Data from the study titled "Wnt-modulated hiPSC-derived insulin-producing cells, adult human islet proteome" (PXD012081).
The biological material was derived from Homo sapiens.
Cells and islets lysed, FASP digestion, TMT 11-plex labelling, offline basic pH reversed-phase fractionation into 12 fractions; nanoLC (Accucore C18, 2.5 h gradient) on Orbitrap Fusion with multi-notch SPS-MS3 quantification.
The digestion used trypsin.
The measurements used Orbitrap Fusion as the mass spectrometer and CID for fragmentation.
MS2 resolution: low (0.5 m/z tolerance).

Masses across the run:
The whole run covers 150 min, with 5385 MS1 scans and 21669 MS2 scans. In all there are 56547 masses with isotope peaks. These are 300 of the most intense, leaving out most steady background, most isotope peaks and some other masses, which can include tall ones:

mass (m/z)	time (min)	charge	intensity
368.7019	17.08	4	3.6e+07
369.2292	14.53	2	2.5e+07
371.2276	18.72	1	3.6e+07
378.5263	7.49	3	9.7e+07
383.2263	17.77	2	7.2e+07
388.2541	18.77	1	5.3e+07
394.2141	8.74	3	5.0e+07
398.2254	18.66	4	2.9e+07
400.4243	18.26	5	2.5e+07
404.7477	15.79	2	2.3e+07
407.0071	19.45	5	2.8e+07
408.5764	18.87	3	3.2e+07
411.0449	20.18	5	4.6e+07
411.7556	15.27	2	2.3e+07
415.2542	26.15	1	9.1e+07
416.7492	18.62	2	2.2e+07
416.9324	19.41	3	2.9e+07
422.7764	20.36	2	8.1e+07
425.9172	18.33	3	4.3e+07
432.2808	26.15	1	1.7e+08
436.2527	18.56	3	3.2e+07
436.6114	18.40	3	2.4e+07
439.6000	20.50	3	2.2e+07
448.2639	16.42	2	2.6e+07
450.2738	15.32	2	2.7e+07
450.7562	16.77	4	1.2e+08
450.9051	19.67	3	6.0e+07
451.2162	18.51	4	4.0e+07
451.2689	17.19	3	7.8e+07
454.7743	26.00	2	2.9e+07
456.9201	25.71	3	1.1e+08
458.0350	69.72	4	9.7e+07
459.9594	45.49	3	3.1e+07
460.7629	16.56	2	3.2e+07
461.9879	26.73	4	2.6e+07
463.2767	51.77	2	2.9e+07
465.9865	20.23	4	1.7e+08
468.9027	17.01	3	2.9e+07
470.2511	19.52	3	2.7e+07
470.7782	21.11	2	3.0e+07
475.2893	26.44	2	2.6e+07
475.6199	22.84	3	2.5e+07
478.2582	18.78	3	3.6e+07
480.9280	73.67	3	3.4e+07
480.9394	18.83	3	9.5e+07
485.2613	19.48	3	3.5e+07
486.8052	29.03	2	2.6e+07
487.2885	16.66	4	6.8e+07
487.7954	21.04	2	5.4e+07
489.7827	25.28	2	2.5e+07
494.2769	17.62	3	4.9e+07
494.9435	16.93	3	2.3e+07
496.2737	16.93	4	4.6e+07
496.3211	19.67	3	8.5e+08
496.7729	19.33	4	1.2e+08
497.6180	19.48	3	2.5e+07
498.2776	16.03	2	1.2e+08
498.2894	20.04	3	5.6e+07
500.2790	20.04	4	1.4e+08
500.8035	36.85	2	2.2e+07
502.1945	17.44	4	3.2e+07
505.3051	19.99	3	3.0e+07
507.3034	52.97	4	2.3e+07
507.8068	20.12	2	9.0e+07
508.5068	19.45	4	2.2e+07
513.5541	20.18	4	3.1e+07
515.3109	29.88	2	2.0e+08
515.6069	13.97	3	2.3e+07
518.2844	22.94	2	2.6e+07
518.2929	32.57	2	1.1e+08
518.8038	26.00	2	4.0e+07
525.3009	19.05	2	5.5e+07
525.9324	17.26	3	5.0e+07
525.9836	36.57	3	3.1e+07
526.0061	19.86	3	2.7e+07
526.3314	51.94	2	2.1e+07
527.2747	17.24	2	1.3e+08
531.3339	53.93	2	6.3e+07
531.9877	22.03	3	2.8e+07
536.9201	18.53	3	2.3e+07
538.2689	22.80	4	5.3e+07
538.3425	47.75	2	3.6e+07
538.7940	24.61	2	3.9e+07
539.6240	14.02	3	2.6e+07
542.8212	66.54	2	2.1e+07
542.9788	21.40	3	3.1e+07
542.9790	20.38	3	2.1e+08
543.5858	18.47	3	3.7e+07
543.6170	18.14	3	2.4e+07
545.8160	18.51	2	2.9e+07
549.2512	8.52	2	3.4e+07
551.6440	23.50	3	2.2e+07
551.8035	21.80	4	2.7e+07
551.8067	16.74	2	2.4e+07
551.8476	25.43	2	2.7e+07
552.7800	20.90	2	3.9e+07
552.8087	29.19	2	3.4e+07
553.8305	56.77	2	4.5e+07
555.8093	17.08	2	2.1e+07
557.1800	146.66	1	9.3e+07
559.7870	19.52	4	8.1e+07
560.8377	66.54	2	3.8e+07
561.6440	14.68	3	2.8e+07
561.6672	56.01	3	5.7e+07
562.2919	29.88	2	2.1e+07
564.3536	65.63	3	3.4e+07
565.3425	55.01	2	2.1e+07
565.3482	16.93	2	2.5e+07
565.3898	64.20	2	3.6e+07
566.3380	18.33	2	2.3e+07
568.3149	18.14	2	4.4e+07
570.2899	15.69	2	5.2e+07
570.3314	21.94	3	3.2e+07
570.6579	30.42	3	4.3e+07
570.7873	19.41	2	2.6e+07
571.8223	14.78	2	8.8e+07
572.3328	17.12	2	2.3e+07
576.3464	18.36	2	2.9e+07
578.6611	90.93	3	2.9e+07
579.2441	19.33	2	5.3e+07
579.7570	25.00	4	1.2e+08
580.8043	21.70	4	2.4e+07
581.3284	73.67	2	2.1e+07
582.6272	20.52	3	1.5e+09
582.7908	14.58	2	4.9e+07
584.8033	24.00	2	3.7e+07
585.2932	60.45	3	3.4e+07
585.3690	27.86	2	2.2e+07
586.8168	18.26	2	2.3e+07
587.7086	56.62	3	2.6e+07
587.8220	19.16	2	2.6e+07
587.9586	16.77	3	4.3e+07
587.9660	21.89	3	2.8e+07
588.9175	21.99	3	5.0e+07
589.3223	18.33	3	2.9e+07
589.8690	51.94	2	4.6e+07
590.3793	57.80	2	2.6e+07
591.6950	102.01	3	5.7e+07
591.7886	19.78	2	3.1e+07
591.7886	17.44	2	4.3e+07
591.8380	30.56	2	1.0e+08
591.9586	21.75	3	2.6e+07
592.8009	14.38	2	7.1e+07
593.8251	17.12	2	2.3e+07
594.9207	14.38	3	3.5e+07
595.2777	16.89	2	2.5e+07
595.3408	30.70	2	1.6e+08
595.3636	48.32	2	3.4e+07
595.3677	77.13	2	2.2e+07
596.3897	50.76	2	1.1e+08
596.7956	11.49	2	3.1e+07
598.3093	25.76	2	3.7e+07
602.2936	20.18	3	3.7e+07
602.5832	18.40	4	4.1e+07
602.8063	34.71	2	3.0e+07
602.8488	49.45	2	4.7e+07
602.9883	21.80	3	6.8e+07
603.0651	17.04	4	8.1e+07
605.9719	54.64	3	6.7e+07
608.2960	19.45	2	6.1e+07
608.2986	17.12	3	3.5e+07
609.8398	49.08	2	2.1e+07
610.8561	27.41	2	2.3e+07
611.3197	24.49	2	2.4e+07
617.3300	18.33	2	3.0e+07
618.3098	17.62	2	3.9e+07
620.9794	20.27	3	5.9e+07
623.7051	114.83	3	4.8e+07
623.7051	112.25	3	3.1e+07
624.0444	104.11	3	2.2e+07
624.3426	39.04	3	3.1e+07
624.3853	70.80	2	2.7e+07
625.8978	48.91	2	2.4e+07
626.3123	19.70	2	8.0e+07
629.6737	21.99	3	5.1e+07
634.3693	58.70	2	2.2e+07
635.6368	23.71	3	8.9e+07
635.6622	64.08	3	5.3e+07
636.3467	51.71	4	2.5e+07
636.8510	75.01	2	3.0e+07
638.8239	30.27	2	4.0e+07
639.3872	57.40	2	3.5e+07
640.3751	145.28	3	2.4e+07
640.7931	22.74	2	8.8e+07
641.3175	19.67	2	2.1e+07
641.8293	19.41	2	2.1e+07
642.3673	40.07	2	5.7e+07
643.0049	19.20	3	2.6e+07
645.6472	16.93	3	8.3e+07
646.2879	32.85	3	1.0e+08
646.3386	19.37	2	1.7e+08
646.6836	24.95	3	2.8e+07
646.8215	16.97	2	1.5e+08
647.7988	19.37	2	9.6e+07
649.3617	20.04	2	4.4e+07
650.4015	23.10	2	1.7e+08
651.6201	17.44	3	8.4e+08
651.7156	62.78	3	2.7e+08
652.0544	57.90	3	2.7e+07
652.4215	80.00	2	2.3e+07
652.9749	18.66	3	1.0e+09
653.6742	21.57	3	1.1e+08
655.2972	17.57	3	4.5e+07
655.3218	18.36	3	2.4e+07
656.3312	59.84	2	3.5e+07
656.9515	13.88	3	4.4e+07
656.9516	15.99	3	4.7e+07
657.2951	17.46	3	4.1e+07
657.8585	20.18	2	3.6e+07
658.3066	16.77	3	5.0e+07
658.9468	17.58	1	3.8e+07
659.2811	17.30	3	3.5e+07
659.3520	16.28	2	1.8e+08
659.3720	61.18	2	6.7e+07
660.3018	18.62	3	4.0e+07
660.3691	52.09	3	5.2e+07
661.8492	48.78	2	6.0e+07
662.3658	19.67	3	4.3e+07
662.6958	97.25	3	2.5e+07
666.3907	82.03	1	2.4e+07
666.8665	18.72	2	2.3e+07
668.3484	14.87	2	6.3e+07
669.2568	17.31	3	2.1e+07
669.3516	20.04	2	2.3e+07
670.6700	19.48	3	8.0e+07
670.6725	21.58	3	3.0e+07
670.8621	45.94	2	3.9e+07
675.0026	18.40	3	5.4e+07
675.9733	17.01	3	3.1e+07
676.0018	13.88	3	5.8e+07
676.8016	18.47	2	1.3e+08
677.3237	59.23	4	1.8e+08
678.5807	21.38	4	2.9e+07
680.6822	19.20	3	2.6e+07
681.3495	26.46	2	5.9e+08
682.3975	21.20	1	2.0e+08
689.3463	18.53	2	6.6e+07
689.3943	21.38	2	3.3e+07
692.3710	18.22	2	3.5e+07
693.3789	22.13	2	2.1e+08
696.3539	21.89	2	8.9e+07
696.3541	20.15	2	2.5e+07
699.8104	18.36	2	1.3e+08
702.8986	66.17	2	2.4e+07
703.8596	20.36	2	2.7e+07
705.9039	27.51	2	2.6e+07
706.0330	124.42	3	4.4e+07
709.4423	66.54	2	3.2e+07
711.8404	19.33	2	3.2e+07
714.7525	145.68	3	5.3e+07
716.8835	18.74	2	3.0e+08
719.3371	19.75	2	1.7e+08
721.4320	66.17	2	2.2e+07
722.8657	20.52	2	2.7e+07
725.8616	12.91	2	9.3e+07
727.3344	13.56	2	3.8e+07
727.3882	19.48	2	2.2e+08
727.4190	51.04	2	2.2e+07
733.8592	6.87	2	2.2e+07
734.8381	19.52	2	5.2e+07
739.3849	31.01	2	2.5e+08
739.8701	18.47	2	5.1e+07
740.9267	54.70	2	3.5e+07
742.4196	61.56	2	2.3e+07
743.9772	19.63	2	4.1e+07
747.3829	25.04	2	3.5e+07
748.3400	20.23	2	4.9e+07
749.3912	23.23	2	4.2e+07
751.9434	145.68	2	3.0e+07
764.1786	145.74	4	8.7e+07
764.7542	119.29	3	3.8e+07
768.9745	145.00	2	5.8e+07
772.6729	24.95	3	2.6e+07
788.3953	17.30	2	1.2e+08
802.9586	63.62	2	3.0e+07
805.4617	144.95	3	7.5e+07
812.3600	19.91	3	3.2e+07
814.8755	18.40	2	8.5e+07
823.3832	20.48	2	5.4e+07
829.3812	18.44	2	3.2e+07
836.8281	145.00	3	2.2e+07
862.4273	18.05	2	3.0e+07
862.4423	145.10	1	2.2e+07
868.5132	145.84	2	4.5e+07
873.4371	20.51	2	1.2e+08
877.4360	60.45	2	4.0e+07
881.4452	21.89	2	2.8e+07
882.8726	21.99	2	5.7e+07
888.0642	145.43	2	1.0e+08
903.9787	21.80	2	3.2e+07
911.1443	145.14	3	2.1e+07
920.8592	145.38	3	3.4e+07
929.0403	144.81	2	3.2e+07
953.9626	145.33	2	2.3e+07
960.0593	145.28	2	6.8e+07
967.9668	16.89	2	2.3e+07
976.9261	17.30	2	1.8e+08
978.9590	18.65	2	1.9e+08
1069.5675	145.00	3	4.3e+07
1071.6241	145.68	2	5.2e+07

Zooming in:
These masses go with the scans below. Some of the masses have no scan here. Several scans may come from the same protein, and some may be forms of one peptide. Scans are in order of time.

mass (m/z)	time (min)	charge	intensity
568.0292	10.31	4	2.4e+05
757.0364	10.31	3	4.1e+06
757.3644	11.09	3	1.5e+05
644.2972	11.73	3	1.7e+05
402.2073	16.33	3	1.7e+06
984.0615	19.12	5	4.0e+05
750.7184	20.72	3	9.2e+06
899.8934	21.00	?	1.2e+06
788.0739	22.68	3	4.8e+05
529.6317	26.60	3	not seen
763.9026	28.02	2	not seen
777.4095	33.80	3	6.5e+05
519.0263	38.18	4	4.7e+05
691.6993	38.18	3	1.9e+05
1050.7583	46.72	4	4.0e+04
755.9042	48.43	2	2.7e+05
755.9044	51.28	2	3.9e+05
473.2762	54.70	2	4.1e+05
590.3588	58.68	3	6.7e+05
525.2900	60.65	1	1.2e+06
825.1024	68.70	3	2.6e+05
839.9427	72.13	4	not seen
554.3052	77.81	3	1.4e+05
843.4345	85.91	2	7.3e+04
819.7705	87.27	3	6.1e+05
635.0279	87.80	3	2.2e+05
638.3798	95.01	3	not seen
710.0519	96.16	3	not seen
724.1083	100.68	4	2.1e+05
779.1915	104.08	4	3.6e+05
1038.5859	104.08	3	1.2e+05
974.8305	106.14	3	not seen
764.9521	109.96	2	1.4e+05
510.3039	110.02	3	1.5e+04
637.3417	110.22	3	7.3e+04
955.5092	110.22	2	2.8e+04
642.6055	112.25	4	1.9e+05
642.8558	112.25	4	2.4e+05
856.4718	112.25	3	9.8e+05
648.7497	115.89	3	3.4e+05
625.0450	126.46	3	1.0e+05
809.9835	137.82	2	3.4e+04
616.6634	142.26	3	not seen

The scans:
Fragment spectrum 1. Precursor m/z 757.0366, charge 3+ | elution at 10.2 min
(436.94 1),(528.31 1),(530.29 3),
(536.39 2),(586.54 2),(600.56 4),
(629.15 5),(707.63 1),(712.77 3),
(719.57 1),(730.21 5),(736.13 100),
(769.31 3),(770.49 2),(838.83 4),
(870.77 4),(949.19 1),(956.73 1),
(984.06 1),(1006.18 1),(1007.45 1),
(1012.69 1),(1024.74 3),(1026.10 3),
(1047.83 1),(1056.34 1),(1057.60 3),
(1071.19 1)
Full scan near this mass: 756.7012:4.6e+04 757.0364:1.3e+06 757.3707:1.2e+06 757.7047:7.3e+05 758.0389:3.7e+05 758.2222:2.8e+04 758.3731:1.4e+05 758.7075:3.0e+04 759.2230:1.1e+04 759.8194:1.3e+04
Best candidate: [+229.1629]-QGDRGEAGAQGPM[+15.9949]GPSGPAGAR
Conf.: very strong, 99%
From: Collagen alpha-1(II) chain (COL2A1, P02458)
Annotation:
mz,ion
530.29,b3
629.15,b11 2+
769.31,y9
770.49,y9 isotope
870.77,y19 2+

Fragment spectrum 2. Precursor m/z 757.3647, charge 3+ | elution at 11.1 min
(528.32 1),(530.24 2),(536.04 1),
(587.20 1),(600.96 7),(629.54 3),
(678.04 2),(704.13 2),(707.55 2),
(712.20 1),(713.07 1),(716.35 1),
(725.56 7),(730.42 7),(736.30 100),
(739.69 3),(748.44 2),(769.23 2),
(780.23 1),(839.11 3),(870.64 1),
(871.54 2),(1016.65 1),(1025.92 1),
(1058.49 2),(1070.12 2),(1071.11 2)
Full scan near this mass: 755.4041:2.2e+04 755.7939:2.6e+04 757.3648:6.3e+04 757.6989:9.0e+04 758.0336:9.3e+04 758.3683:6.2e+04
Relative to scan 1, this peptide measures about 0.98 Da heavier. The peaks in common include scan 1's b3, b11 2+ and y9.
Best candidate: [+229.1629]-QGDRGEAGAQ[+0.9840]GPM[+15.9949]GPSGPAGAR
Conf.: weak, 55%
Next best: [+229.1629]-QGDR[+0.9840]GEAGAQGPM[+15.9949]GPSGPAGAR [very weak, 10%]; [+229.1629]-Q[+0.9840]GDRGEAGAQGPM[+15.9949]GPSGPAGAR [very weak, 10%]; [+229.1629]-QGDRGEAGAQ[+0.9840]GP[+15.9949]MGPSGPAGAR [very weak, 5%]; something else [very weak, 20%]
From: Collagen alpha-1(II) chain (COL2A1, P02458), if the peptide is right
Annotation for the leading candidate:
mz,ion
530.24,b3
600.96,b10 2+
629.54,b11 2+
769.23,y9

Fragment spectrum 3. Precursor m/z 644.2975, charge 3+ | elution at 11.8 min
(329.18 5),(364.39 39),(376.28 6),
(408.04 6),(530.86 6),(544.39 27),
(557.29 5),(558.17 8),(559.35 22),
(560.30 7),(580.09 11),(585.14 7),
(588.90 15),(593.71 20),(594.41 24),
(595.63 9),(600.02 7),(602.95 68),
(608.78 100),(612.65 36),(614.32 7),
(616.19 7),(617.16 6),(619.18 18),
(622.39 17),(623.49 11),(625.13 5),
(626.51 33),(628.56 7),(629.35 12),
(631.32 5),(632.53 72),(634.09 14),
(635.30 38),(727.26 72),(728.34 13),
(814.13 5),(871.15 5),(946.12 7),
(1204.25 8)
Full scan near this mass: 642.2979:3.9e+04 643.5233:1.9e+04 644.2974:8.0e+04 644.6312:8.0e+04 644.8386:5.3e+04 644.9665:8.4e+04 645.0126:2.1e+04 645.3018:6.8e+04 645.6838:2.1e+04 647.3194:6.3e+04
Best candidate: [+229.1629]-GESGSP[+15.9949]GENGSP[+15.9949]GPMGPR
Conf.: moderate, 65%
Next best: something else [very weak, 35%]
From: Collagen alpha-1(II) chain (COL2A1, P02458), if the peptide is right
Annotation:
mz,ion
329.18,y3
364.39,y7 2+
530.86,b9 2+
557.29,y5
558.17,y11 2+
559.35,b10 2+
593.71,b11-H2O 2+
602.95,b11 2+
614.32,y6
619.18,a5
629.35,b5-H2O
634.09,y13-H2O 2+ or y13-NH3 2+
727.26,y7
728.34,y7 isotope

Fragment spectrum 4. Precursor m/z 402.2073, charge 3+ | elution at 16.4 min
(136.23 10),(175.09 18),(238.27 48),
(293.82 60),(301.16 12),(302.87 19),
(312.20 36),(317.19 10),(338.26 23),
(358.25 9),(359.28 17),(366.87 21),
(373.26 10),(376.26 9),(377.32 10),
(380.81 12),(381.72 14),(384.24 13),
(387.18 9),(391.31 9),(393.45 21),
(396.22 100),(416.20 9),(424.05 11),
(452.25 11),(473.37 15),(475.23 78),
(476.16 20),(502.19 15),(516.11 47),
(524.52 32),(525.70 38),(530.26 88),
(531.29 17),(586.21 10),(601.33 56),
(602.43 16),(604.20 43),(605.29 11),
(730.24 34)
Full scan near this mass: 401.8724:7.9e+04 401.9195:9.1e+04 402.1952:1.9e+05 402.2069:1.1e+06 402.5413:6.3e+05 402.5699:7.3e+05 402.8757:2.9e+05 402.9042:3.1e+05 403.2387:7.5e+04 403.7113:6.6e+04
Best candidate: [+229.1629]-GWGAEYHR
Conf.: very strong, 99%
From: Mothers against decapentaplegic homolog 5 (SMAD5, Q99717) (or a close relative)
Annotation:
mz,ion
175.09,y1
238.27,y3 2+
301.16,b4 2+
302.87,y4 2+
312.20,y2
338.26,y5 2+
366.87,y6 2+
396.22,prec-H2O 3+
473.37,b2
475.23,y3
476.16,y3 isotope
502.19,a3
516.11,b7 2+
530.26,b3
531.29,b3 isotope
586.21,y4-H2O
601.33,b4
602.43,b4 isotope
604.20,y4
605.29,y4 isotope
730.24,b5

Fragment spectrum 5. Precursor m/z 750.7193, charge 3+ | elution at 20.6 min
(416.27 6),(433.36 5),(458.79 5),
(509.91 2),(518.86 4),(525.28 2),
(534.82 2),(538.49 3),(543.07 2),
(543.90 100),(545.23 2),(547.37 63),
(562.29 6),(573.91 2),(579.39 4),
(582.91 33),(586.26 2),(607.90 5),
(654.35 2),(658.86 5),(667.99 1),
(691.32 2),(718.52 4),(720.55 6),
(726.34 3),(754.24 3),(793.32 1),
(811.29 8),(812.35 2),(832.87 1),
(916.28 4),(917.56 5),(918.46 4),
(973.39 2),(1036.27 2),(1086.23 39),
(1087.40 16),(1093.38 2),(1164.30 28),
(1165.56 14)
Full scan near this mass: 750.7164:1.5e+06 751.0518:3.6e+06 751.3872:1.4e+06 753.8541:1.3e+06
Best candidate: [+229.1629]-GEP[+15.9949]GPAGPQGAP[+15.9949]GPAGEEGK[+229.1629]
Conf.: moderate, 70%
Next best: something else [very weak, 30%]
From: Collagen alpha-1(II) chain (COL2A1, P02458), if the peptide is right
Annotation:
mz,ion
433.36,y2
458.79,y7 2+
543.90,y9 2+
545.23,y3-NH3
547.37,b10 2+
562.29,y3
579.39,y10 2+
582.91,b11 2+
586.26,b4
607.90,y11 2+
658.86,b13-H2O 2+
720.55,y13 2+
754.24,b6
811.29,b7
812.35,b7 isotope
916.28,y7
1036.27,b9
1086.23,y9
1087.40,y9 isotope
1093.38,b10
1164.30,b11

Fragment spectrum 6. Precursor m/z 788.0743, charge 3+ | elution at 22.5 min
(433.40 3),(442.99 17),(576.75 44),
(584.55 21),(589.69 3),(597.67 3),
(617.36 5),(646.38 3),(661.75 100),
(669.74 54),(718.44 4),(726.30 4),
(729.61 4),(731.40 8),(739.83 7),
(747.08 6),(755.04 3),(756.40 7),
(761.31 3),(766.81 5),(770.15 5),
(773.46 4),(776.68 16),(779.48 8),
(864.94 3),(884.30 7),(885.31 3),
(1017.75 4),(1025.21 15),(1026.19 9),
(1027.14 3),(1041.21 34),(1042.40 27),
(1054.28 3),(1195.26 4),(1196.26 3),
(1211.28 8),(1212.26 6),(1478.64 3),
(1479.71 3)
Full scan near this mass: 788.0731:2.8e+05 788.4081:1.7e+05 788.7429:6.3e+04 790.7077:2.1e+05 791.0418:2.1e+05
Best candidate: [+229.1629]-VGP[+15.9949]P[+15.9949]GSNGNP[+15.9949]GPP[+15.9949]GPP[+15.9949]GPSGK[+229.1629]
Conf.: weak, 45%
Next best: [+229.1629]-VGPP[+15.9949]GSNGNP[+15.9949]GP[+15.9949]P[+15.9949]GPP[+15.9949]GPSGK[+229.1629] [very weak, 10%]; something else [weak, 45%]
From: Collagen alpha-1(II) chain (COL2A1, P02458), if the peptide is right
Annotation for the leading candidate:
mz,ion
442.99,y7 2+
576.75,y10 2+
617.36,y4
661.75,y12 2+
718.44,y13 2+
739.83,b14 2+
747.08,y14 2+
756.40,b6
779.48,b15-H2O 2+
884.30,y7
885.31,y7 isotope
1041.21,b9
1042.40,b9 isotope
1054.28,y9
1211.28,b11
1212.26,b11 isotope
1478.64,b14
1479.71,b14 isotope

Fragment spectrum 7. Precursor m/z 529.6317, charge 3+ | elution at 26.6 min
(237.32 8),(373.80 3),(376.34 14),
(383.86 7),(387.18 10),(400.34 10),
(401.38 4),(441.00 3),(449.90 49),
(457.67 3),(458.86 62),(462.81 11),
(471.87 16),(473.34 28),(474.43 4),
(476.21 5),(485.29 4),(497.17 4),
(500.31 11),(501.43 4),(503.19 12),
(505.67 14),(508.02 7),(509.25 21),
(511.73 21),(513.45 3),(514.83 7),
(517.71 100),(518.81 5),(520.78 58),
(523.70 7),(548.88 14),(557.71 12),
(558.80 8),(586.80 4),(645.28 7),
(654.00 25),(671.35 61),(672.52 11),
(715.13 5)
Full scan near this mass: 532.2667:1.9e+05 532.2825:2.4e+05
Best candidate: [+229.1629]-GLP[+15.9949]GTP[+15.9949]GTDGPK[+229.1629]
Conf.: moderate, 70%
Next best: something else [very weak, 30%]
From: Collagen alpha-1(II) chain (COL2A1, P02458), if the peptide is right
Annotation:
mz,ion
237.32,y2 2+
373.80,y5 2+
376.34,y1
400.34,b2
401.38,b2 isotope
449.90,y7-H2O 2+
458.86,y7 2+
462.81,b8-H2O 2+
471.87,b8 2+
473.34,y2
474.43,y2 isotope
485.29,a3
500.31,y8-H2O 2+
509.25,y8 2+
548.88,b10-H2O 2+
557.71,b10 2+
645.28,y4
671.35,b5
672.52,b5 isotope

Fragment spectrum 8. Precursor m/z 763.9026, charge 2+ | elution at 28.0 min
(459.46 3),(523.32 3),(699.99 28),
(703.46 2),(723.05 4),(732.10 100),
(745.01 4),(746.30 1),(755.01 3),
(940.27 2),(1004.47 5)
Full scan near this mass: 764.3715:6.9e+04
Best candidate: [+229.1629]-DAGGM[+15.9949]VIDM[+15.9949]K[+229.1629]
Conf.: weak, 60%
Next best: something else [weak, 40%]
From: Nuclear pore complex protein Nup214 (NUP214, P35658), if the peptide is right
Annotation:
mz,ion
523.32,y2
755.01,prec-H2O 2+
1004.47,b8

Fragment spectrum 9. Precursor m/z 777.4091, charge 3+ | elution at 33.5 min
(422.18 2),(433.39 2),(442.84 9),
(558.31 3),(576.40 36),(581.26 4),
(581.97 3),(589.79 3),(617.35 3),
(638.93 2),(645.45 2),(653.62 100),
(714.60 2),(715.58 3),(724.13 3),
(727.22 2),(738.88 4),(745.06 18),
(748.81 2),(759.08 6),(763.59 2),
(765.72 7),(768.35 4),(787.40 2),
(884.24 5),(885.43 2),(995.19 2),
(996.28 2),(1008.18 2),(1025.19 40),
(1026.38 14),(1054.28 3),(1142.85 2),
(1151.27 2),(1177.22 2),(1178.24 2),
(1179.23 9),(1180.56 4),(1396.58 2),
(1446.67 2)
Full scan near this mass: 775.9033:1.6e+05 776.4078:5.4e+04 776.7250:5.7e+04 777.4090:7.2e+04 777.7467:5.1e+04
Best candidate: [+229.1629]-VGPP[+15.9949]GSNGNPGPP[+15.9949]GPP[+15.9949]GPSGK[+229.1629]
Conf.: very weak, 35%
Next best: something else [moderate, 65%]
From: Collagen alpha-1(II) chain (COL2A1, P02458), if the peptide is right
Annotation:
mz,ion
442.84,y7 2+
576.40,y10 2+
581.26,b11-H2O 2+
617.35,y4
653.62,y12 2+
738.88,y14 2+
884.24,y7
885.43,y7 isotope
1008.18,b9-NH3
1025.19,b9
1026.38,b9 isotope
1054.28,y9
1151.27,y10
1179.23,b11

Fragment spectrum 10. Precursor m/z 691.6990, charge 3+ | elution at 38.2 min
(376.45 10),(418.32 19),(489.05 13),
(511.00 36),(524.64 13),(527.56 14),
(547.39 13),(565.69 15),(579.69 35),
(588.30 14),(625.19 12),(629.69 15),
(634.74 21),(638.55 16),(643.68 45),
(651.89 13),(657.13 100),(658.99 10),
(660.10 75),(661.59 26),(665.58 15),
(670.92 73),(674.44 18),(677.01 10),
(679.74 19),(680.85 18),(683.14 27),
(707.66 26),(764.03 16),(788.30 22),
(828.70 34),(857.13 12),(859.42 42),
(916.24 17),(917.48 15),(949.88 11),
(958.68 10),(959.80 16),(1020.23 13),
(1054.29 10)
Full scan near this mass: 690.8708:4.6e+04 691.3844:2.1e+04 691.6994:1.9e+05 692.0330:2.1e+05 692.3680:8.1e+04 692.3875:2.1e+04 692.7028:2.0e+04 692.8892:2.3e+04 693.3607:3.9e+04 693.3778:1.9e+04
Best candidate: [+229.1629]-RLQYTEHQQLEGWR
Conf.: very strong, 99%
From: Alpha-globin transcription factor CP2 (TFCP2, Q12800) (or a close relative)
Annotation:
mz,ion
418.32,y3
511.00,b6 2+
527.56,y8 2+
579.69,b7 2+
643.68,b8 2+
660.10,y5
707.66,b9 2+
764.03,b10 2+
788.30,y6
828.70,b11 2+
857.13,b12 2+
916.24,y7
949.88,b13 2+

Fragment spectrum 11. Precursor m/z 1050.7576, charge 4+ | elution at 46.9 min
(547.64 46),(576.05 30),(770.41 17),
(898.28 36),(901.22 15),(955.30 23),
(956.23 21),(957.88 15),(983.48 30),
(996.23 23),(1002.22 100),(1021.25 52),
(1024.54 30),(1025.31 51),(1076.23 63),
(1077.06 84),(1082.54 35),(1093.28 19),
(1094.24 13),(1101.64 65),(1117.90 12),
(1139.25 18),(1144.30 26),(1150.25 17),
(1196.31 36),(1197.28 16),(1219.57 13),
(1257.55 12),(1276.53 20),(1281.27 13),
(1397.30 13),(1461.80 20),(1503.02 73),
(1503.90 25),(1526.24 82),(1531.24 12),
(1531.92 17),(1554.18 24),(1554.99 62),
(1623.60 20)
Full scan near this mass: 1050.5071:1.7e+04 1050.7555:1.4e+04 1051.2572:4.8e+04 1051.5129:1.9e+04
Best candidate: [+229.1629]-AGEP[+15.9949]GLQGP[+15.9949]AGP[+15.9949]P[+15.9949]GEK[+229.1629]GEP[+15.9949]GDDGPSGAEGPP[+15.9949]GPQGLAGQR
Conf.: very weak, 30%
Next best: something else [moderate, 70%]
From: Collagen alpha-1(II) chain (COL2A1, P02458), if the peptide is right
Annotation:
mz,ion
770.41,b6
898.28,b7
955.30,b8
983.48,b16 2+
996.23,y10
1002.22,y29 3+
1021.25,y30 3+
1025.31,y22 2+
1082.54,y32 3+
1093.28,y11
1094.24,y11 isotope
1101.64,y33 3+
1117.90,y24 2+
1139.25,b10
1144.30,y34 3+
1150.25,y12
1196.31,b11
1197.28,b11 isotope
1276.53,b22 2+
1397.30,b25 2+
1503.02,y29 2+
1531.24,y30 2+
1554.18,b29 2+
1623.60,y32 2+

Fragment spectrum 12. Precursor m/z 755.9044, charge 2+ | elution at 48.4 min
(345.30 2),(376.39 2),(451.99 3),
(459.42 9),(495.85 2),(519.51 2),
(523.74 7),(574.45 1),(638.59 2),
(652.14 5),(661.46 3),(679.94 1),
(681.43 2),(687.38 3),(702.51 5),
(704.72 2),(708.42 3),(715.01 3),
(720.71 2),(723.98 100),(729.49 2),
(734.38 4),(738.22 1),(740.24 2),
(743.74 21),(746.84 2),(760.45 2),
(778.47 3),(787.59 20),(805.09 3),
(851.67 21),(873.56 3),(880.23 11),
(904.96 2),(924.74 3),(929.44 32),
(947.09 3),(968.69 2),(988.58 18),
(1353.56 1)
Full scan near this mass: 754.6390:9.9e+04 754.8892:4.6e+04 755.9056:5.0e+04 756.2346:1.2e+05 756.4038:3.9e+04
Best candidate: [+229.1629]-DAGGMVIDM[+15.9949]K[+229.1629]
Conf.: strong, 90%
From: Nuclear pore complex protein Nup214 (NUP214, P35658)
Annotation:
mz,ion
345.30,b1
376.39,y1
661.46,b5
734.38,y4-NH3
760.45,b6
873.56,b7
988.58,b8

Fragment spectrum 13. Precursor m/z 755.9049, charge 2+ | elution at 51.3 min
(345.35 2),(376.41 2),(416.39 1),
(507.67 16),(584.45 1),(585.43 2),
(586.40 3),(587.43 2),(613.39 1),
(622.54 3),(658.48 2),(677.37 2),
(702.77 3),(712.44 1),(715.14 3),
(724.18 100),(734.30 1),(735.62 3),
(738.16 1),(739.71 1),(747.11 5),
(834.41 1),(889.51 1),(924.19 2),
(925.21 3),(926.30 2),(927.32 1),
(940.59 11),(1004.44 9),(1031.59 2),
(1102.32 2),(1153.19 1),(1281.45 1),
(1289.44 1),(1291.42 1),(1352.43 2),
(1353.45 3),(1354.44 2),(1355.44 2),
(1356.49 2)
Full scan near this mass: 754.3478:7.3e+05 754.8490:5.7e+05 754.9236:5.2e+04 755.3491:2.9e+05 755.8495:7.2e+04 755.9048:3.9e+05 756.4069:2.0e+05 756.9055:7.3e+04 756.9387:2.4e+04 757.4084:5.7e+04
Best candidate: [+229.1629]-DAGGM[+15.9949]VIDMK[+229.1629]
Conf.: very strong, 99%
From: Nuclear pore complex protein Nup214 (NUP214, P35658)
Annotation:
mz,ion
345.35,b1
507.67,y2
622.54,y3
735.62,y4
747.11,prec-H2O 2+
1004.44,b8

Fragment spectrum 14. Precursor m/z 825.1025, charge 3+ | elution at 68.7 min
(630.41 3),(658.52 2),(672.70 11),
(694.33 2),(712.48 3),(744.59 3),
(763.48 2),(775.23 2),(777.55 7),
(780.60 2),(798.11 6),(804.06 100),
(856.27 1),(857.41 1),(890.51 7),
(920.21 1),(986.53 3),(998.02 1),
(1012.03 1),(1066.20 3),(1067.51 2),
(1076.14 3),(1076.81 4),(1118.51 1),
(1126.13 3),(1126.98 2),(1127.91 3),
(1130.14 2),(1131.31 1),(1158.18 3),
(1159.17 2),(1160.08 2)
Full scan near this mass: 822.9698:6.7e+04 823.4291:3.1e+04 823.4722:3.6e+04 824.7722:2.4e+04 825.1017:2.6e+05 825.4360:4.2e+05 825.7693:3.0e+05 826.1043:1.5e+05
Best candidate: [+229.1629]-SQGQLNEK[+229.1629]PLPEGWEM[+15.9949]R
Conf.: very strong, 99%
From: E3 ubiquitin-protein ligase Itchy homolog (ITCH, Q96J02)
Annotation:
mz,ion
630.41,b4
672.70,b8 2+
744.59,y10 2+
777.55,b10 2+
890.51,b12 2+
1076.81,b15 2+

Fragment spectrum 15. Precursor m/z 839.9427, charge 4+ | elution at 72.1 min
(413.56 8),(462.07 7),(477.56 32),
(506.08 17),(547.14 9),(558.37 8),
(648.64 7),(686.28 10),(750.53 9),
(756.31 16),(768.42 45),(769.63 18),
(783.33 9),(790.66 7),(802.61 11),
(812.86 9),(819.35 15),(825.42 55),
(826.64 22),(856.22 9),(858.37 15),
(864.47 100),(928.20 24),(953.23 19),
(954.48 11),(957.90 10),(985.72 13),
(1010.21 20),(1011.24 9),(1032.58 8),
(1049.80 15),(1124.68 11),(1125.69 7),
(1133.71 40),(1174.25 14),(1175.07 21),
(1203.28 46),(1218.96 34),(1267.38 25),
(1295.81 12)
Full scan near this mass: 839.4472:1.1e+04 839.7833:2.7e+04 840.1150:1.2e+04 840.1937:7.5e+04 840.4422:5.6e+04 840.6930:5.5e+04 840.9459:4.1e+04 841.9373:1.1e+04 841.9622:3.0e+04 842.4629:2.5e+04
Best candidate: [+229.1629]-GLTGPIGPP[+15.9949]GP[+15.9949]AGANGEK[+229.1629]GEVGPP[+15.9949]GPAGSAGAR
Conf.: very weak, 25%
Next best: [+229.1629]-GLTGPIGP[+15.9949]P[+15.9949]GPAGANGEK[+229.1629]GEVGPP[+15.9949]GPAGSAGAR [very weak, 5%]; something else [moderate, 70%]
From: Collagen alpha-1(II) chain (COL2A1, P02458), if the peptide is right
Annotation for the leading candidate:
mz,ion
477.56,y11 2+
558.37,b4
648.64,y15 2+
686.28,y8
750.53,b6-H2O
768.42,b6
825.42,b7
856.22,y10
953.23,y11
1010.21,y12
1011.24,y12 isotope
1124.68,b20 2+
1174.25,b21 2+

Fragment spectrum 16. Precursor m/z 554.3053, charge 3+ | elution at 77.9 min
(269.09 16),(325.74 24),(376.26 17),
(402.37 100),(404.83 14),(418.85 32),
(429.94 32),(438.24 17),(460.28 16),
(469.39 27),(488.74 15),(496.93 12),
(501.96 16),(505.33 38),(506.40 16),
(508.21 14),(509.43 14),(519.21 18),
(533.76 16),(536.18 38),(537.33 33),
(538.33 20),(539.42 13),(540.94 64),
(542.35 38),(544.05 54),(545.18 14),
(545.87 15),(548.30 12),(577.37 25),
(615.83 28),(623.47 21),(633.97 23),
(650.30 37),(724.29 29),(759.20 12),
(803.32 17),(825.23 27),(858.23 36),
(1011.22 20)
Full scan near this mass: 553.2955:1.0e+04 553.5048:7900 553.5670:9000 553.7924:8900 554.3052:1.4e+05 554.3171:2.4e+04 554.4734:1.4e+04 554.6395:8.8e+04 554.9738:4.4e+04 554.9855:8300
Best candidate: [+229.1629]-AHVLWTTDIYGR
Conf.: very strong, 99%
From: Leucine-rich repeat-containing protein 14 (LRRC14, Q15048)
Annotation:
mz,ion
269.09,b3 2+
325.74,b4 2+
418.85,b5 2+
438.24,b2
460.28,b6-H2O 2+
469.39,b6 2+
508.21,y4
519.21,b3-H2O
548.30,prec-H2O 3+
577.37,b8 2+
623.47,y5
633.97,b9 2+
650.30,b4
724.29,y6
825.23,y7

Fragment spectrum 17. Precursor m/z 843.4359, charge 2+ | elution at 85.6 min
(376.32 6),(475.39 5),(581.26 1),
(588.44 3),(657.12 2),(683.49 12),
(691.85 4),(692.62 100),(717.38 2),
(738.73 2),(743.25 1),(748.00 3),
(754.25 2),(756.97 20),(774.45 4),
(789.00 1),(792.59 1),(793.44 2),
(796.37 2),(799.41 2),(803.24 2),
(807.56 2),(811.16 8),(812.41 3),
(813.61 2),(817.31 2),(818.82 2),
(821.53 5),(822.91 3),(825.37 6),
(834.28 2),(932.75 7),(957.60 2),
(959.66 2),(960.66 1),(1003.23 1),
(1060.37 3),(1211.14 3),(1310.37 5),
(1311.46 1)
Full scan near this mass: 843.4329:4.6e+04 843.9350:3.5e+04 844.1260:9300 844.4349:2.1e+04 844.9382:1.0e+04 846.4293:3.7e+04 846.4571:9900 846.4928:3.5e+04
Best candidate: [+42.0106]-MEPPEGAGTGEIVK[+229.1629]
Conf.: very strong, 99%
From: Dysbindin domain-containing protein 1 (DBNDD1, Q9H9R9)
Annotation:
mz,ion
376.32,y1
475.39,y2
588.44,y3
683.49,y12-H2O 2+ or b6
692.62,y12 2+
748.00,y13-H2O 2+
754.25,b7
756.97,y13 2+
774.45,y5
811.16,b8
1310.37,b13
1311.46,b13 isotope

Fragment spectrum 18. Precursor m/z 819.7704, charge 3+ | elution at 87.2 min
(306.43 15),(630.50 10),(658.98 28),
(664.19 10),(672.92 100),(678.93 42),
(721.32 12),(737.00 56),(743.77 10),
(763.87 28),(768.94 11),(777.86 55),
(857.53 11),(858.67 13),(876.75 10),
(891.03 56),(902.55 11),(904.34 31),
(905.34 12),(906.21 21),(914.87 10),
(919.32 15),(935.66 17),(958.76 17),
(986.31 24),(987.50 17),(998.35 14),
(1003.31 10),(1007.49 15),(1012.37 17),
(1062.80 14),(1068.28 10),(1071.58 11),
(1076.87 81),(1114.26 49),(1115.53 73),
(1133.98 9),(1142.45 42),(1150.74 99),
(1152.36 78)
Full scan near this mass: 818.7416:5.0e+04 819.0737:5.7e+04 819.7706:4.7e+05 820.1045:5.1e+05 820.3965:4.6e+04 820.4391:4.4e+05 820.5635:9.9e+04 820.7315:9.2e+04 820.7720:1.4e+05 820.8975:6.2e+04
Best candidate: [+229.1629]-SQGQLNEK[+229.1629]PLPEGWEMR
Conf.: very strong, 99%
From: E3 ubiquitin-protein ligase Itchy homolog (ITCH, Q96J02)
Annotation:
mz,ion
721.32,b9 2+
777.86,b10 2+
904.34,y7
905.34,y7 isotope
914.87,y13 2+
919.32,b13 2+
986.31,b7
987.50,b7 isotope
1007.49,y15 2+
1012.37,b14 2+
1076.87,b15 2+
1114.26,y9
1142.45,b16 2+

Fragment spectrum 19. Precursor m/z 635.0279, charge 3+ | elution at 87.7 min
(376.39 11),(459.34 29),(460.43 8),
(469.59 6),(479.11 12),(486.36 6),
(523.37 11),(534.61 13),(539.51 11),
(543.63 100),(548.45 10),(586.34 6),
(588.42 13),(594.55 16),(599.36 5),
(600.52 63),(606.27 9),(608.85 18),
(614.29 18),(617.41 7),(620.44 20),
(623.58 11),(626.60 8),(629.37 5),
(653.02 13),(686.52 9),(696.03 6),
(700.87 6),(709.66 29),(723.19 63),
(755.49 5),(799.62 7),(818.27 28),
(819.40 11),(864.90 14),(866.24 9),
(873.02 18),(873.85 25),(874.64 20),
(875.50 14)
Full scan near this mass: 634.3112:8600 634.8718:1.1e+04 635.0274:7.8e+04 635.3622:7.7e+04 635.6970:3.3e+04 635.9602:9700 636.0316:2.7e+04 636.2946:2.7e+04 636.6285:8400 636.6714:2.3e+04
Best candidate: [+229.1629]-NDFPDEK[+229.1629]IPTLR
Conf.: very strong, 99%
From: Glycerophosphodiester phosphodiesterase 1 (GDE1, Q9NZC3)
Annotation:
mz,ion
459.34,b2
460.43,b2 isotope
479.11,y6 2+
486.36,y4
543.63,y7 2+
599.36,y5
600.52,y8 2+
606.27,b3
629.37,prec-H2O 3+
653.02,b7 2+
709.66,b8 2+
723.19,y10 2+
799.62,b10-H2O 2+
818.27,b5
819.40,b5 isotope
864.90,b11 2+

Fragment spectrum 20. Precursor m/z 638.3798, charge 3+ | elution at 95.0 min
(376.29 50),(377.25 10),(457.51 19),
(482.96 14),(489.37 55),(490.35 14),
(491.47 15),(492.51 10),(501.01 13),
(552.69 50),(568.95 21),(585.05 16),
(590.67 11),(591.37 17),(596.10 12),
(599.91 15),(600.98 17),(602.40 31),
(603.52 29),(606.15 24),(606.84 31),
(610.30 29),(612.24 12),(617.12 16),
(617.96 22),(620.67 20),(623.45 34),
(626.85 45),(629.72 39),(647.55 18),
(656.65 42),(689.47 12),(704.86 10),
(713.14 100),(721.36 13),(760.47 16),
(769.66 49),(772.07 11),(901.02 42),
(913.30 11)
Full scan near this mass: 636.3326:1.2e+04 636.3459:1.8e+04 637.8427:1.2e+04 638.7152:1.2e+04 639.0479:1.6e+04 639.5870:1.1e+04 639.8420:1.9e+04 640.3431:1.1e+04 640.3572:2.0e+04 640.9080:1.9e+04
Best candidate: [+229.1629]-HNFPTSSPTLLIK[+229.1629]
Conf.: very strong, 98%
From: U2 small nuclear ribonucleoprotein auxiliary factor 35 kDa subunit-related protein 1 (ZRSR2P1, Q15695) (or a close relative)
Annotation:
mz,ion
376.29,y1
377.25,y1 isotope
457.51,y6 2+ or b6 2+
489.37,y2
490.35,y2 isotope
501.01,y7 2+ or b7 2+
599.91,b9 2+
602.40,y3
610.30,b3-H2O
647.55,b10-H2O 2+
656.65,b10 2+
713.14,b11 2+
760.47,b12-H2O 2+
769.66,b12 2+

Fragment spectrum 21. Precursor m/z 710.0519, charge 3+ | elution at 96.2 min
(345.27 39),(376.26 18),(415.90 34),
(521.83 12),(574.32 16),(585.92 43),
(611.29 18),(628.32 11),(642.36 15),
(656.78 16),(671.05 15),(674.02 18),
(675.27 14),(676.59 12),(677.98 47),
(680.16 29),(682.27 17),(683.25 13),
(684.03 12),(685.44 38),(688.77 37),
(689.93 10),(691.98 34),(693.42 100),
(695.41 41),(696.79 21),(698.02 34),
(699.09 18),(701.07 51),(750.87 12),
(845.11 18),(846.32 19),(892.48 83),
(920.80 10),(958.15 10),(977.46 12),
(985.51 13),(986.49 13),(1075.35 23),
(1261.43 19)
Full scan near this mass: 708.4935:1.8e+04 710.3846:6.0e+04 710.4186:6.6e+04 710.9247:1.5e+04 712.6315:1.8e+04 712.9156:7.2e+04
Best candidate: [+229.1629]-LTRDDVIQIC[+57.0215]GPADGIR
Conf.: very strong, 99%
From: Alpha-globin transcription factor CP2 (TFCP2, Q12800)
Annotation:
mz,ion
345.27,y3
415.90,b5 2+
521.83,b7 2+
585.92,b8 2+
611.29,y6-NH3
628.32,y6
642.36,b9 2+
685.44,y7
750.87,b11 2+
892.48,b14 2+
977.46,b16 2+

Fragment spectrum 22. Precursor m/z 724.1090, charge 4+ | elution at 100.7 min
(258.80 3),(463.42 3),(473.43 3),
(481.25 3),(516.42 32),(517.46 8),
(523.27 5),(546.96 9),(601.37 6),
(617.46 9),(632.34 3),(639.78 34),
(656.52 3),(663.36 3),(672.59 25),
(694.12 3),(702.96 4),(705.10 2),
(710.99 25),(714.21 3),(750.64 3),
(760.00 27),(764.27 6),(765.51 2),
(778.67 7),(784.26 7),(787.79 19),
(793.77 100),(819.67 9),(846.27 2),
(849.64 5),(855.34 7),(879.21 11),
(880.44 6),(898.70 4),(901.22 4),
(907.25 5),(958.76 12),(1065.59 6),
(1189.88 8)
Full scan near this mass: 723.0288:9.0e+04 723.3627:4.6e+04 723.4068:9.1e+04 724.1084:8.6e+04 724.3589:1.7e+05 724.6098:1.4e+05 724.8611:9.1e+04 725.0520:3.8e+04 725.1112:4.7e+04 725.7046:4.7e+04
Best candidate: not identified

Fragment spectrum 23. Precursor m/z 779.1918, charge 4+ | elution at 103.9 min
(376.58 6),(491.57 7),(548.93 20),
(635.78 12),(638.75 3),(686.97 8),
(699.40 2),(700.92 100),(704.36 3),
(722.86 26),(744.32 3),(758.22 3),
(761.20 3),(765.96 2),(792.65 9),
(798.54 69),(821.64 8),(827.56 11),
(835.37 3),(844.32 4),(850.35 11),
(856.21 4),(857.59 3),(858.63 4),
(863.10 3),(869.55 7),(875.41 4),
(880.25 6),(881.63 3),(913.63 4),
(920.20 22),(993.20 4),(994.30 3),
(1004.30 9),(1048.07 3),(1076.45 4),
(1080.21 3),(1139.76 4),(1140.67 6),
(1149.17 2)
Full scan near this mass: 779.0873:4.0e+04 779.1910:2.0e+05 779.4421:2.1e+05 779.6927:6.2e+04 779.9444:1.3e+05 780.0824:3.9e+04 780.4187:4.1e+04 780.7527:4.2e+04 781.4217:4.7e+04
Best candidate: [+229.1629]-QGSLINSLK[+229.1629]PSGPTPASGQLSSGDK[+229.1629]
Conf.: very strong, 99%
From: Nuclear pore complex protein Nup214 (NUP214, P35658)
Annotation:
mz,ion
376.58,y1
491.57,y2
635.78,y4
638.75,y11 2+
700.92,b9 2+
722.86,y5
792.65,b11 2+
1004.30,b16 2+
1048.07,b17 2+
1076.45,b18 2+

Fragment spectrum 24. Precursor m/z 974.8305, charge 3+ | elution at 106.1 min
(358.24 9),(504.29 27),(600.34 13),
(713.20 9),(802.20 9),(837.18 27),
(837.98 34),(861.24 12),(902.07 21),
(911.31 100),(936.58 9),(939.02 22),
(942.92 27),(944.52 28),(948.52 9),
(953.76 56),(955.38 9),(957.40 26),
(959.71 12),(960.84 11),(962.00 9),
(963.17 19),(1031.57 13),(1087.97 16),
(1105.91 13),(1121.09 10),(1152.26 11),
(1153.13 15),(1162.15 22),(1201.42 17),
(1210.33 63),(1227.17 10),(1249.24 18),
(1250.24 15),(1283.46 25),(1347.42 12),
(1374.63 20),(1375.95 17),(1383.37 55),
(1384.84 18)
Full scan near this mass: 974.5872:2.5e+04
Best candidate: [+229.1629]-QIEITIC[+57.0215]K[+229.1629]NDEC[+57.0215]VLEDNSQR
Conf.: very strong, 99%
From: Microtubule-actin cross-linking factor 1, isoforms 1/2/3/4/5 (MACF1, Q9UPN3)
Annotation:
mz,ion
358.24,b1
504.29,y4
600.34,b3
861.24,y7
902.07,b11 2+
1031.57,b13 2+
1087.97,b14 2+
1105.91,y16 2+
1162.15,y17 2+
1201.42,b16-H2O 2+
1210.33,b16 2+
1283.46,y19 2+
1374.63,b19 2+

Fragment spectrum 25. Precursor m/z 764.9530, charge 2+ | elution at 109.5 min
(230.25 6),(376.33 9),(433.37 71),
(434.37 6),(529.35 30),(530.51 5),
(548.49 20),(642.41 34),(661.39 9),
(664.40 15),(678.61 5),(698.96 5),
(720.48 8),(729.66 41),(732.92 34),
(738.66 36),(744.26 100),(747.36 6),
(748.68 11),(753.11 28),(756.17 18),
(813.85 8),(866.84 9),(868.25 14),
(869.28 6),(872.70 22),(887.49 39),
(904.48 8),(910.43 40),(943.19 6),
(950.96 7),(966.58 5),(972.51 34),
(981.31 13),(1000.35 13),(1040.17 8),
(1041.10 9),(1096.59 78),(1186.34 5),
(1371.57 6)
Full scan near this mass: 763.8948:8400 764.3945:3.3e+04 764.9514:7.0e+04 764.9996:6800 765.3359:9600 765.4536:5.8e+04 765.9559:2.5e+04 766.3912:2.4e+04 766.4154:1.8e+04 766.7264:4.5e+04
Best candidate: [+229.1629]-LGELPEIN[+0.9840]GK[+229.1629]
Conf.: very strong, 99%
From: Alpha-globin transcription factor CP2 (TFCP2, Q12800)
Annotation:
mz,ion
376.33,y1
433.37,y2
434.37,y2 isotope
529.35,b3
530.51,b3 isotope
548.49,y3
642.41,b4
661.39,y4
756.17,prec-H2O 2+
868.25,b6
869.28,b6 isotope
887.49,y6
981.31,b7
1000.35,y7
1096.59,b8

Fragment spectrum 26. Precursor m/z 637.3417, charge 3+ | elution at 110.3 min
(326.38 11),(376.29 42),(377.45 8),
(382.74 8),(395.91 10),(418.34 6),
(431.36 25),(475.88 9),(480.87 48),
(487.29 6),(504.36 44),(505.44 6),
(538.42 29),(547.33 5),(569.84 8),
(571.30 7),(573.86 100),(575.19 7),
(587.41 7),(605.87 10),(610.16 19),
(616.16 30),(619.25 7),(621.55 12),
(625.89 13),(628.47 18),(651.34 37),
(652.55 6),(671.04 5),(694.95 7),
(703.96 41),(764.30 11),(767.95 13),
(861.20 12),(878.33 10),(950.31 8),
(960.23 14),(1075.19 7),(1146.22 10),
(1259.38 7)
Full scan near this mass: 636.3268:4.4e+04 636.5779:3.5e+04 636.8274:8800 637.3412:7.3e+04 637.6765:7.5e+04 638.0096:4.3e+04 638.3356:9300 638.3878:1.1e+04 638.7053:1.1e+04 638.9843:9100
Best candidate: [+229.1629]-M[+15.9949]AVQDAVDALM[+15.9949]QK[+229.1629]
Conf.: very strong, 99%
From: Ran GTPase-activating protein 1 (RANGAP1, P46060)
Annotation:
mz,ion
326.38,y3 2+
376.29,y1
377.45,y1 isotope
382.74,y4 2+
395.91,b5 2+
418.34,y5 2+
431.36,b6 2+
475.88,y6 2+
480.87,b7 2+
487.29,y2-NH3
504.36,y2
505.44,y2 isotope
538.42,b8 2+
547.33,b3
573.86,b9 2+
621.55,b10-H2O 2+
651.34,y3
694.95,b11-H2O 2+
703.96,b11 2+
764.30,y4
861.20,b6
950.31,y6
960.23,b7
1259.38,b10

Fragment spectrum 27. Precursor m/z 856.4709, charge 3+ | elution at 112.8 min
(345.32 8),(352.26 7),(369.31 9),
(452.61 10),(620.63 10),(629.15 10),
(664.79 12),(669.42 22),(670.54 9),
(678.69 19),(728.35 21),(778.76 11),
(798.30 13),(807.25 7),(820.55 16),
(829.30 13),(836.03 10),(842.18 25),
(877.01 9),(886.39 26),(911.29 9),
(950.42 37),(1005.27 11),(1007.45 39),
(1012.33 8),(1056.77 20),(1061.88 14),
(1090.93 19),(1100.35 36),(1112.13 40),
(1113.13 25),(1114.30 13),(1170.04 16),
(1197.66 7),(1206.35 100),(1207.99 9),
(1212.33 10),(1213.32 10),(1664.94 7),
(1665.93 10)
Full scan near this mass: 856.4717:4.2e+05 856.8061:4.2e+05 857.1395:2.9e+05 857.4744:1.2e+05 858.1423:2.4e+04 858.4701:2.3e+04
Best candidate: [+229.1629]-DTLTSRPAQGVVTTLENVSPPR
Conf.: very strong, 99%
From: Fibronectin (FN1, P02751)
Annotation:
mz,ion
345.32,b1
352.26,y3-NH3
629.15,b10 2+
669.42,b11-H2O 2+ or y6
678.69,b11 2+
728.35,b12 2+
778.76,b13 2+
798.30,y7
829.30,b14 2+
886.39,b6-NH3
911.29,y8
950.42,b16 2+
1005.27,y19 2+
1007.45,b17 2+
1012.33,y9
1056.77,b18 2+
1061.88,y20 2+
1090.93,b19-H2O 2+
1100.35,b19 2+
1112.13,y21 2+
1212.33,y11
1213.32,y11 isotope
1664.94,y16

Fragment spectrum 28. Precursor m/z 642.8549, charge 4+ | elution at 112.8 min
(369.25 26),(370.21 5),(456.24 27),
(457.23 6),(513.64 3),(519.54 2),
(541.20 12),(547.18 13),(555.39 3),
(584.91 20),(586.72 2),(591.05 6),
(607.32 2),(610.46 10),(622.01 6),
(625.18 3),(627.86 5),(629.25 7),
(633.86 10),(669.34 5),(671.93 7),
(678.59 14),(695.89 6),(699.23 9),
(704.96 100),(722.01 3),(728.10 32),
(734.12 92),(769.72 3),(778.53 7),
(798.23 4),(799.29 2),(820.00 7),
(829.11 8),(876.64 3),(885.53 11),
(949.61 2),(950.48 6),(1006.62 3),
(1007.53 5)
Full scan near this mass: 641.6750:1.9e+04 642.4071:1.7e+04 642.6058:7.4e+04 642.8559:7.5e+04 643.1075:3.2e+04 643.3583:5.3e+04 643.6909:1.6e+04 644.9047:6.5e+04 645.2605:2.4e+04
Best candidate: [+229.1629]-DTLTSRPAQGVVTTLENVSPPR selected as M+1
Conf.: strong, 85%
Next best: something else [very weak, 15%]
From: Fibronectin (FN1, P02751)
Annotation:
mz,ion
369.25,y3
370.21,y3 isotope
456.24,y4
457.23,y4 isotope
541.20,b3-H2O
555.39,y5
669.34,y6
678.59,b11 2+
728.10,b12 2+
778.53,b13 2+
829.11,b14 2+
885.53,b15 2+ or b6-H2O

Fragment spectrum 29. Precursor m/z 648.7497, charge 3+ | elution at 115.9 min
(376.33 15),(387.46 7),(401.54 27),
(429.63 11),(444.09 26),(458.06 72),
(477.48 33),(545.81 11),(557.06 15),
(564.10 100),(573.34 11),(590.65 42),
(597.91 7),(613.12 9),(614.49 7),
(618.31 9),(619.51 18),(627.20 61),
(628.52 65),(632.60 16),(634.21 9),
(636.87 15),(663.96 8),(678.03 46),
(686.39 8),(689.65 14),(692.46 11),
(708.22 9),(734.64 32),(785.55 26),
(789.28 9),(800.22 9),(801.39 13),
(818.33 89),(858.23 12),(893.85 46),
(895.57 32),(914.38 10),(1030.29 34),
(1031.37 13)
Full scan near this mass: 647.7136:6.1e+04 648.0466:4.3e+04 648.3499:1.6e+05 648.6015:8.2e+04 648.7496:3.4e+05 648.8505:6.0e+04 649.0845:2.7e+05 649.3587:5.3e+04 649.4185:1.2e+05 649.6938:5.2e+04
Best candidate: [+229.1629]-LK[+229.1629]TLPDEVLTK[+229.1629]
Conf.: very strong, 99%
From: Apoptosis inhibitor 5 (API5, Q9BZZ5)
Annotation:
mz,ion
376.33,y1
401.54,b3 2+ or y5-NH3 2+
458.06,b4 2+
477.48,y2
564.10,b6 2+
573.34,y3-NH3
590.65,y3
619.51,b7-H2O 2+
628.52,b7 2+
678.03,b8 2+
689.65,y4
734.64,b9 2+
818.33,y5

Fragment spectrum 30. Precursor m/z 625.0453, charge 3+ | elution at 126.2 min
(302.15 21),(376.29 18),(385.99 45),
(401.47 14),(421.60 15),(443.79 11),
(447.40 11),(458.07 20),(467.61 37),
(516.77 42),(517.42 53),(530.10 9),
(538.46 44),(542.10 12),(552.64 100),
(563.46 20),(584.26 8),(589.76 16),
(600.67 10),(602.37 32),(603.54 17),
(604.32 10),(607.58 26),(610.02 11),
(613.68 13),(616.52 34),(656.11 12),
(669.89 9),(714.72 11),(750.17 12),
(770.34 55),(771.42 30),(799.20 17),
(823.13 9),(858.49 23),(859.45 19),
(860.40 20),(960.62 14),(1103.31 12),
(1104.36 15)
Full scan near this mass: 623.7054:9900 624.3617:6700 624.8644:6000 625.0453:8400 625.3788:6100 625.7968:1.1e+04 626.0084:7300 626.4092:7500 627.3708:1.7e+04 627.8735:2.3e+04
Best candidate: [+229.1629]-SIVQLYVAPAPEK[+229.1629]
Conf.: strong, 90%
From: Proton-coupled folate transporter (SLC46A1, Q96NT5)
Annotation:
mz,ion
376.29,y1
385.99,y5 2+ or b5 2+
421.60,y6 2+
467.61,b6 2+
516.77,b7 2+
552.64,b8 2+ or y8 2+
584.26,y3-H2O
602.37,y3
603.54,y3 isotope
770.34,y5
771.42,y5 isotope

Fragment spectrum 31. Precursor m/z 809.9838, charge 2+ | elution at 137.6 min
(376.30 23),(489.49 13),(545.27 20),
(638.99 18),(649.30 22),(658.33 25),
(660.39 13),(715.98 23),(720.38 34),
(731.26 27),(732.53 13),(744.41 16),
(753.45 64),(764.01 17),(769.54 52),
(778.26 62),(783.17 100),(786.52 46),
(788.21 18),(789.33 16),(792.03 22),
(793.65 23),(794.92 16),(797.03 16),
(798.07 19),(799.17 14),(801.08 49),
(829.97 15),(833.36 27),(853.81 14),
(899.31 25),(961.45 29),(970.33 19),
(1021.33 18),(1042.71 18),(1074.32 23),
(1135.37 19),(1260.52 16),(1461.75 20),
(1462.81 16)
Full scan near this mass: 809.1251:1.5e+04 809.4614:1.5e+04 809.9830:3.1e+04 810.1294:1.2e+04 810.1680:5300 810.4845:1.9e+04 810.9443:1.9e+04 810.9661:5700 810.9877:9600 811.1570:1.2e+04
Best candidate: [+229.1629]-ESVLQLAC[+57.0215]LK[+229.1629]
Conf.: very strong, 99%
From: Helicase ARIP4 (RAD54L2, Q9Y4B4)
Annotation:
mz,ion
376.30,y1
489.49,y2
545.27,b3
649.30,y3
658.33,b4
720.38,y4
786.52,b5
801.08,prec-H2O 2+
833.36,y5
899.31,b6
961.45,y6
970.33,b7
1074.32,y7
1260.52,y9

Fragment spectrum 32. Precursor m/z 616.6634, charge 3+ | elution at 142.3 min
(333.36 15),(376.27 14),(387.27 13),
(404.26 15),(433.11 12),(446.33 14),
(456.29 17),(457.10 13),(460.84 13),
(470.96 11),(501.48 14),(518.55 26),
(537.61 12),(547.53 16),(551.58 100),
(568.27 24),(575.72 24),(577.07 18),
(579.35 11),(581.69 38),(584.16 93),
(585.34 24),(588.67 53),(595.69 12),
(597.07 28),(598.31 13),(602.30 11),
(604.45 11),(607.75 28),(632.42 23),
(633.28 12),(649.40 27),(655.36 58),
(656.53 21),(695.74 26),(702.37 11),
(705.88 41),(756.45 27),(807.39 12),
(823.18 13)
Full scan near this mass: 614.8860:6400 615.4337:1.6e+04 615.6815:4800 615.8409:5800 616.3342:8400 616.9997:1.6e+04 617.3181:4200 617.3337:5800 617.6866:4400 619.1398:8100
Best candidate: no confident match

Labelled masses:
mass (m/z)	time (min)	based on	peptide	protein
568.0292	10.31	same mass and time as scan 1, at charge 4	[+229.1629]-QGDRGEAGAQGPM[+15.9949]GPSGPAGAR	COL2A1
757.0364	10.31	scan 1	[+229.1629]-QGDRGEAGAQGPM[+15.9949]GPSGPAGAR	COL2A1
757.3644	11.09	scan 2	[+229.1629]-QGDRGEAGAQ[+0.9840]GPM[+15.9949]GPSGPAGAR (uncertain)	COL2A1, if the peptide is right
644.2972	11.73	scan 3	[+229.1629]-GESGSP[+15.9949]GENGSP[+15.9949]GPMGPR (uncertain)	COL2A1, if the peptide is right
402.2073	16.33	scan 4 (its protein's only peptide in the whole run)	[+229.1629]-GWGAEYHR	SMAD5 (or a close relative) (rests on one peptide)
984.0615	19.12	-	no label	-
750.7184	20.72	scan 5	[+229.1629]-GEP[+15.9949]GPAGPQGAP[+15.9949]GPAGEEGK[+229.1629] (uncertain)	COL2A1, if the peptide is right
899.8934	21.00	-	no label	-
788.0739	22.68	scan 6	[+229.1629]-VGP[+15.9949]P[+15.9949]GSNGNP[+15.9949]GPP[+15.9949]GPP[+15.9949]GPSGK[+229.1629] (only a guess)	COL2A1, if the peptide is right
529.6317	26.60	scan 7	[+229.1629]-GLP[+15.9949]GTP[+15.9949]GTDGPK[+229.1629] (uncertain)	COL2A1, if the peptide is right
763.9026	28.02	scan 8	[+229.1629]-DAGGM[+15.9949]VIDM[+15.9949]K[+229.1629] (uncertain)	NUP214, if the peptide is right
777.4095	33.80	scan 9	[+229.1629]-VGPP[+15.9949]GSNGNPGPP[+15.9949]GPP[+15.9949]GPSGK[+229.1629] (only a guess)	COL2A1, if the peptide is right
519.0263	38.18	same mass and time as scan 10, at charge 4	[+229.1629]-RLQYTEHQQLEGWR	TFCP2 (or a close relative)
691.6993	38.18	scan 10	[+229.1629]-RLQYTEHQQLEGWR	TFCP2 (or a close relative)
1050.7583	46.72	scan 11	[+229.1629]-AGEP[+15.9949]GLQGP[+15.9949]AGP[+15.9949]P[+15.9949]GEK[+229.1629]GEP[+15.9949]GDDGPSGAEGPP[+15.9949]GPQGLAGQR (only a guess)	COL2A1, if the peptide is right
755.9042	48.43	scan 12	[+229.1629]-DAGGMVIDM[+15.9949]K[+229.1629]	NUP214
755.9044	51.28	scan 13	[+229.1629]-DAGGM[+15.9949]VIDMK[+229.1629]	NUP214
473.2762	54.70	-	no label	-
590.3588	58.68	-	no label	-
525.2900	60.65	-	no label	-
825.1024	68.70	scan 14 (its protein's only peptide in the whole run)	[+229.1629]-SQGQLNEK[+229.1629]PLPEGWEM[+15.9949]R	ITCH (rests on one peptide)
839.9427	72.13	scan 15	[+229.1629]-GLTGPIGPP[+15.9949]GP[+15.9949]AGANGEK[+229.1629]GEVGPP[+15.9949]GPAGSAGAR (only a guess)	COL2A1, if the peptide is right
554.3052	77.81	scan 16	[+229.1629]-AHVLWTTDIYGR	LRRC14
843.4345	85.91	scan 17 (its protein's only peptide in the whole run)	[+42.0106]-MEPPEGAGTGEIVK[+229.1629]	DBNDD1 (rests on one peptide)
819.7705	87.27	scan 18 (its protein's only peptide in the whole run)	[+229.1629]-SQGQLNEK[+229.1629]PLPEGWEMR	ITCH (rests on one peptide)
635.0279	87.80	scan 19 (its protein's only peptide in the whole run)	[+229.1629]-NDFPDEK[+229.1629]IPTLR	GDE1 (rests on one peptide)
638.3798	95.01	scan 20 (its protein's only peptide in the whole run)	[+229.1629]-HNFPTSSPTLLIK[+229.1629]	ZRSR2P1 (or a close relative) (rests on one peptide)
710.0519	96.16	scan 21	[+229.1629]-LTRDDVIQIC[+57.0215]GPADGIR	TFCP2
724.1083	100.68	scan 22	no label	-
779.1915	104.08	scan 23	[+229.1629]-QGSLINSLK[+229.1629]PSGPTPASGQLSSGDK[+229.1629]	NUP214
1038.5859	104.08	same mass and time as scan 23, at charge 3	[+229.1629]-QGSLINSLK[+229.1629]PSGPTPASGQLSSGDK[+229.1629]	NUP214
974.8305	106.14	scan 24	[+229.1629]-QIEITIC[+57.0215]K[+229.1629]NDEC[+57.0215]VLEDNSQR	MACF1
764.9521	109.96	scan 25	[+229.1629]-LGELPEIN[+0.9840]GK[+229.1629]	TFCP2
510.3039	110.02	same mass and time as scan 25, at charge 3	[+229.1629]-LGELPEIN[+0.9840]GK[+229.1629]	TFCP2
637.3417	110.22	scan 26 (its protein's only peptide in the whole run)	[+229.1629]-M[+15.9949]AVQDAVDALM[+15.9949]QK[+229.1629]	RANGAP1 (rests on one peptide)
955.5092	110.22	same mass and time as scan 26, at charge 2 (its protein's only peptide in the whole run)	[+229.1629]-M[+15.9949]AVQDAVDALM[+15.9949]QK[+229.1629]	RANGAP1 (rests on one peptide)
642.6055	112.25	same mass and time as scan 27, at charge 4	[+229.1629]-DTLTSRPAQGVVTTLENVSPPR	FN1
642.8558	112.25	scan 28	[+229.1629]-DTLTSRPAQGVVTTLENVSPPR selected as M+1	FN1
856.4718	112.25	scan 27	[+229.1629]-DTLTSRPAQGVVTTLENVSPPR	FN1
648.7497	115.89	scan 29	[+229.1629]-LK[+229.1629]TLPDEVLTK[+229.1629]	API5
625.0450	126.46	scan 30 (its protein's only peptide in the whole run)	[+229.1629]-SIVQLYVAPAPEK[+229.1629]	SLC46A1 (rests on one peptide)
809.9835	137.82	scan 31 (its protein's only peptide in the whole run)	[+229.1629]-ESVLQLAC[+57.0215]LK[+229.1629]	RAD54L2 (rests on one peptide)
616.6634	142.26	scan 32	no label	-

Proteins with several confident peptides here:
- Scans 10, 21 and 25: 3 peptides of Alpha-globin transcription factor CP2 (TFCP2, Q12800). These scans cover residues 105-114, 128-141 and 360-376 of its 502 residues. 1 of the peptides could also come from a close relative.
- Scans 12, 13 and 23: 2 peptides of Nuclear pore complex protein Nup214 (NUP214, P35658). These scans cover residues 147-156 and 1165-1189 of its 2090 residues. Scan 8 may belong here too.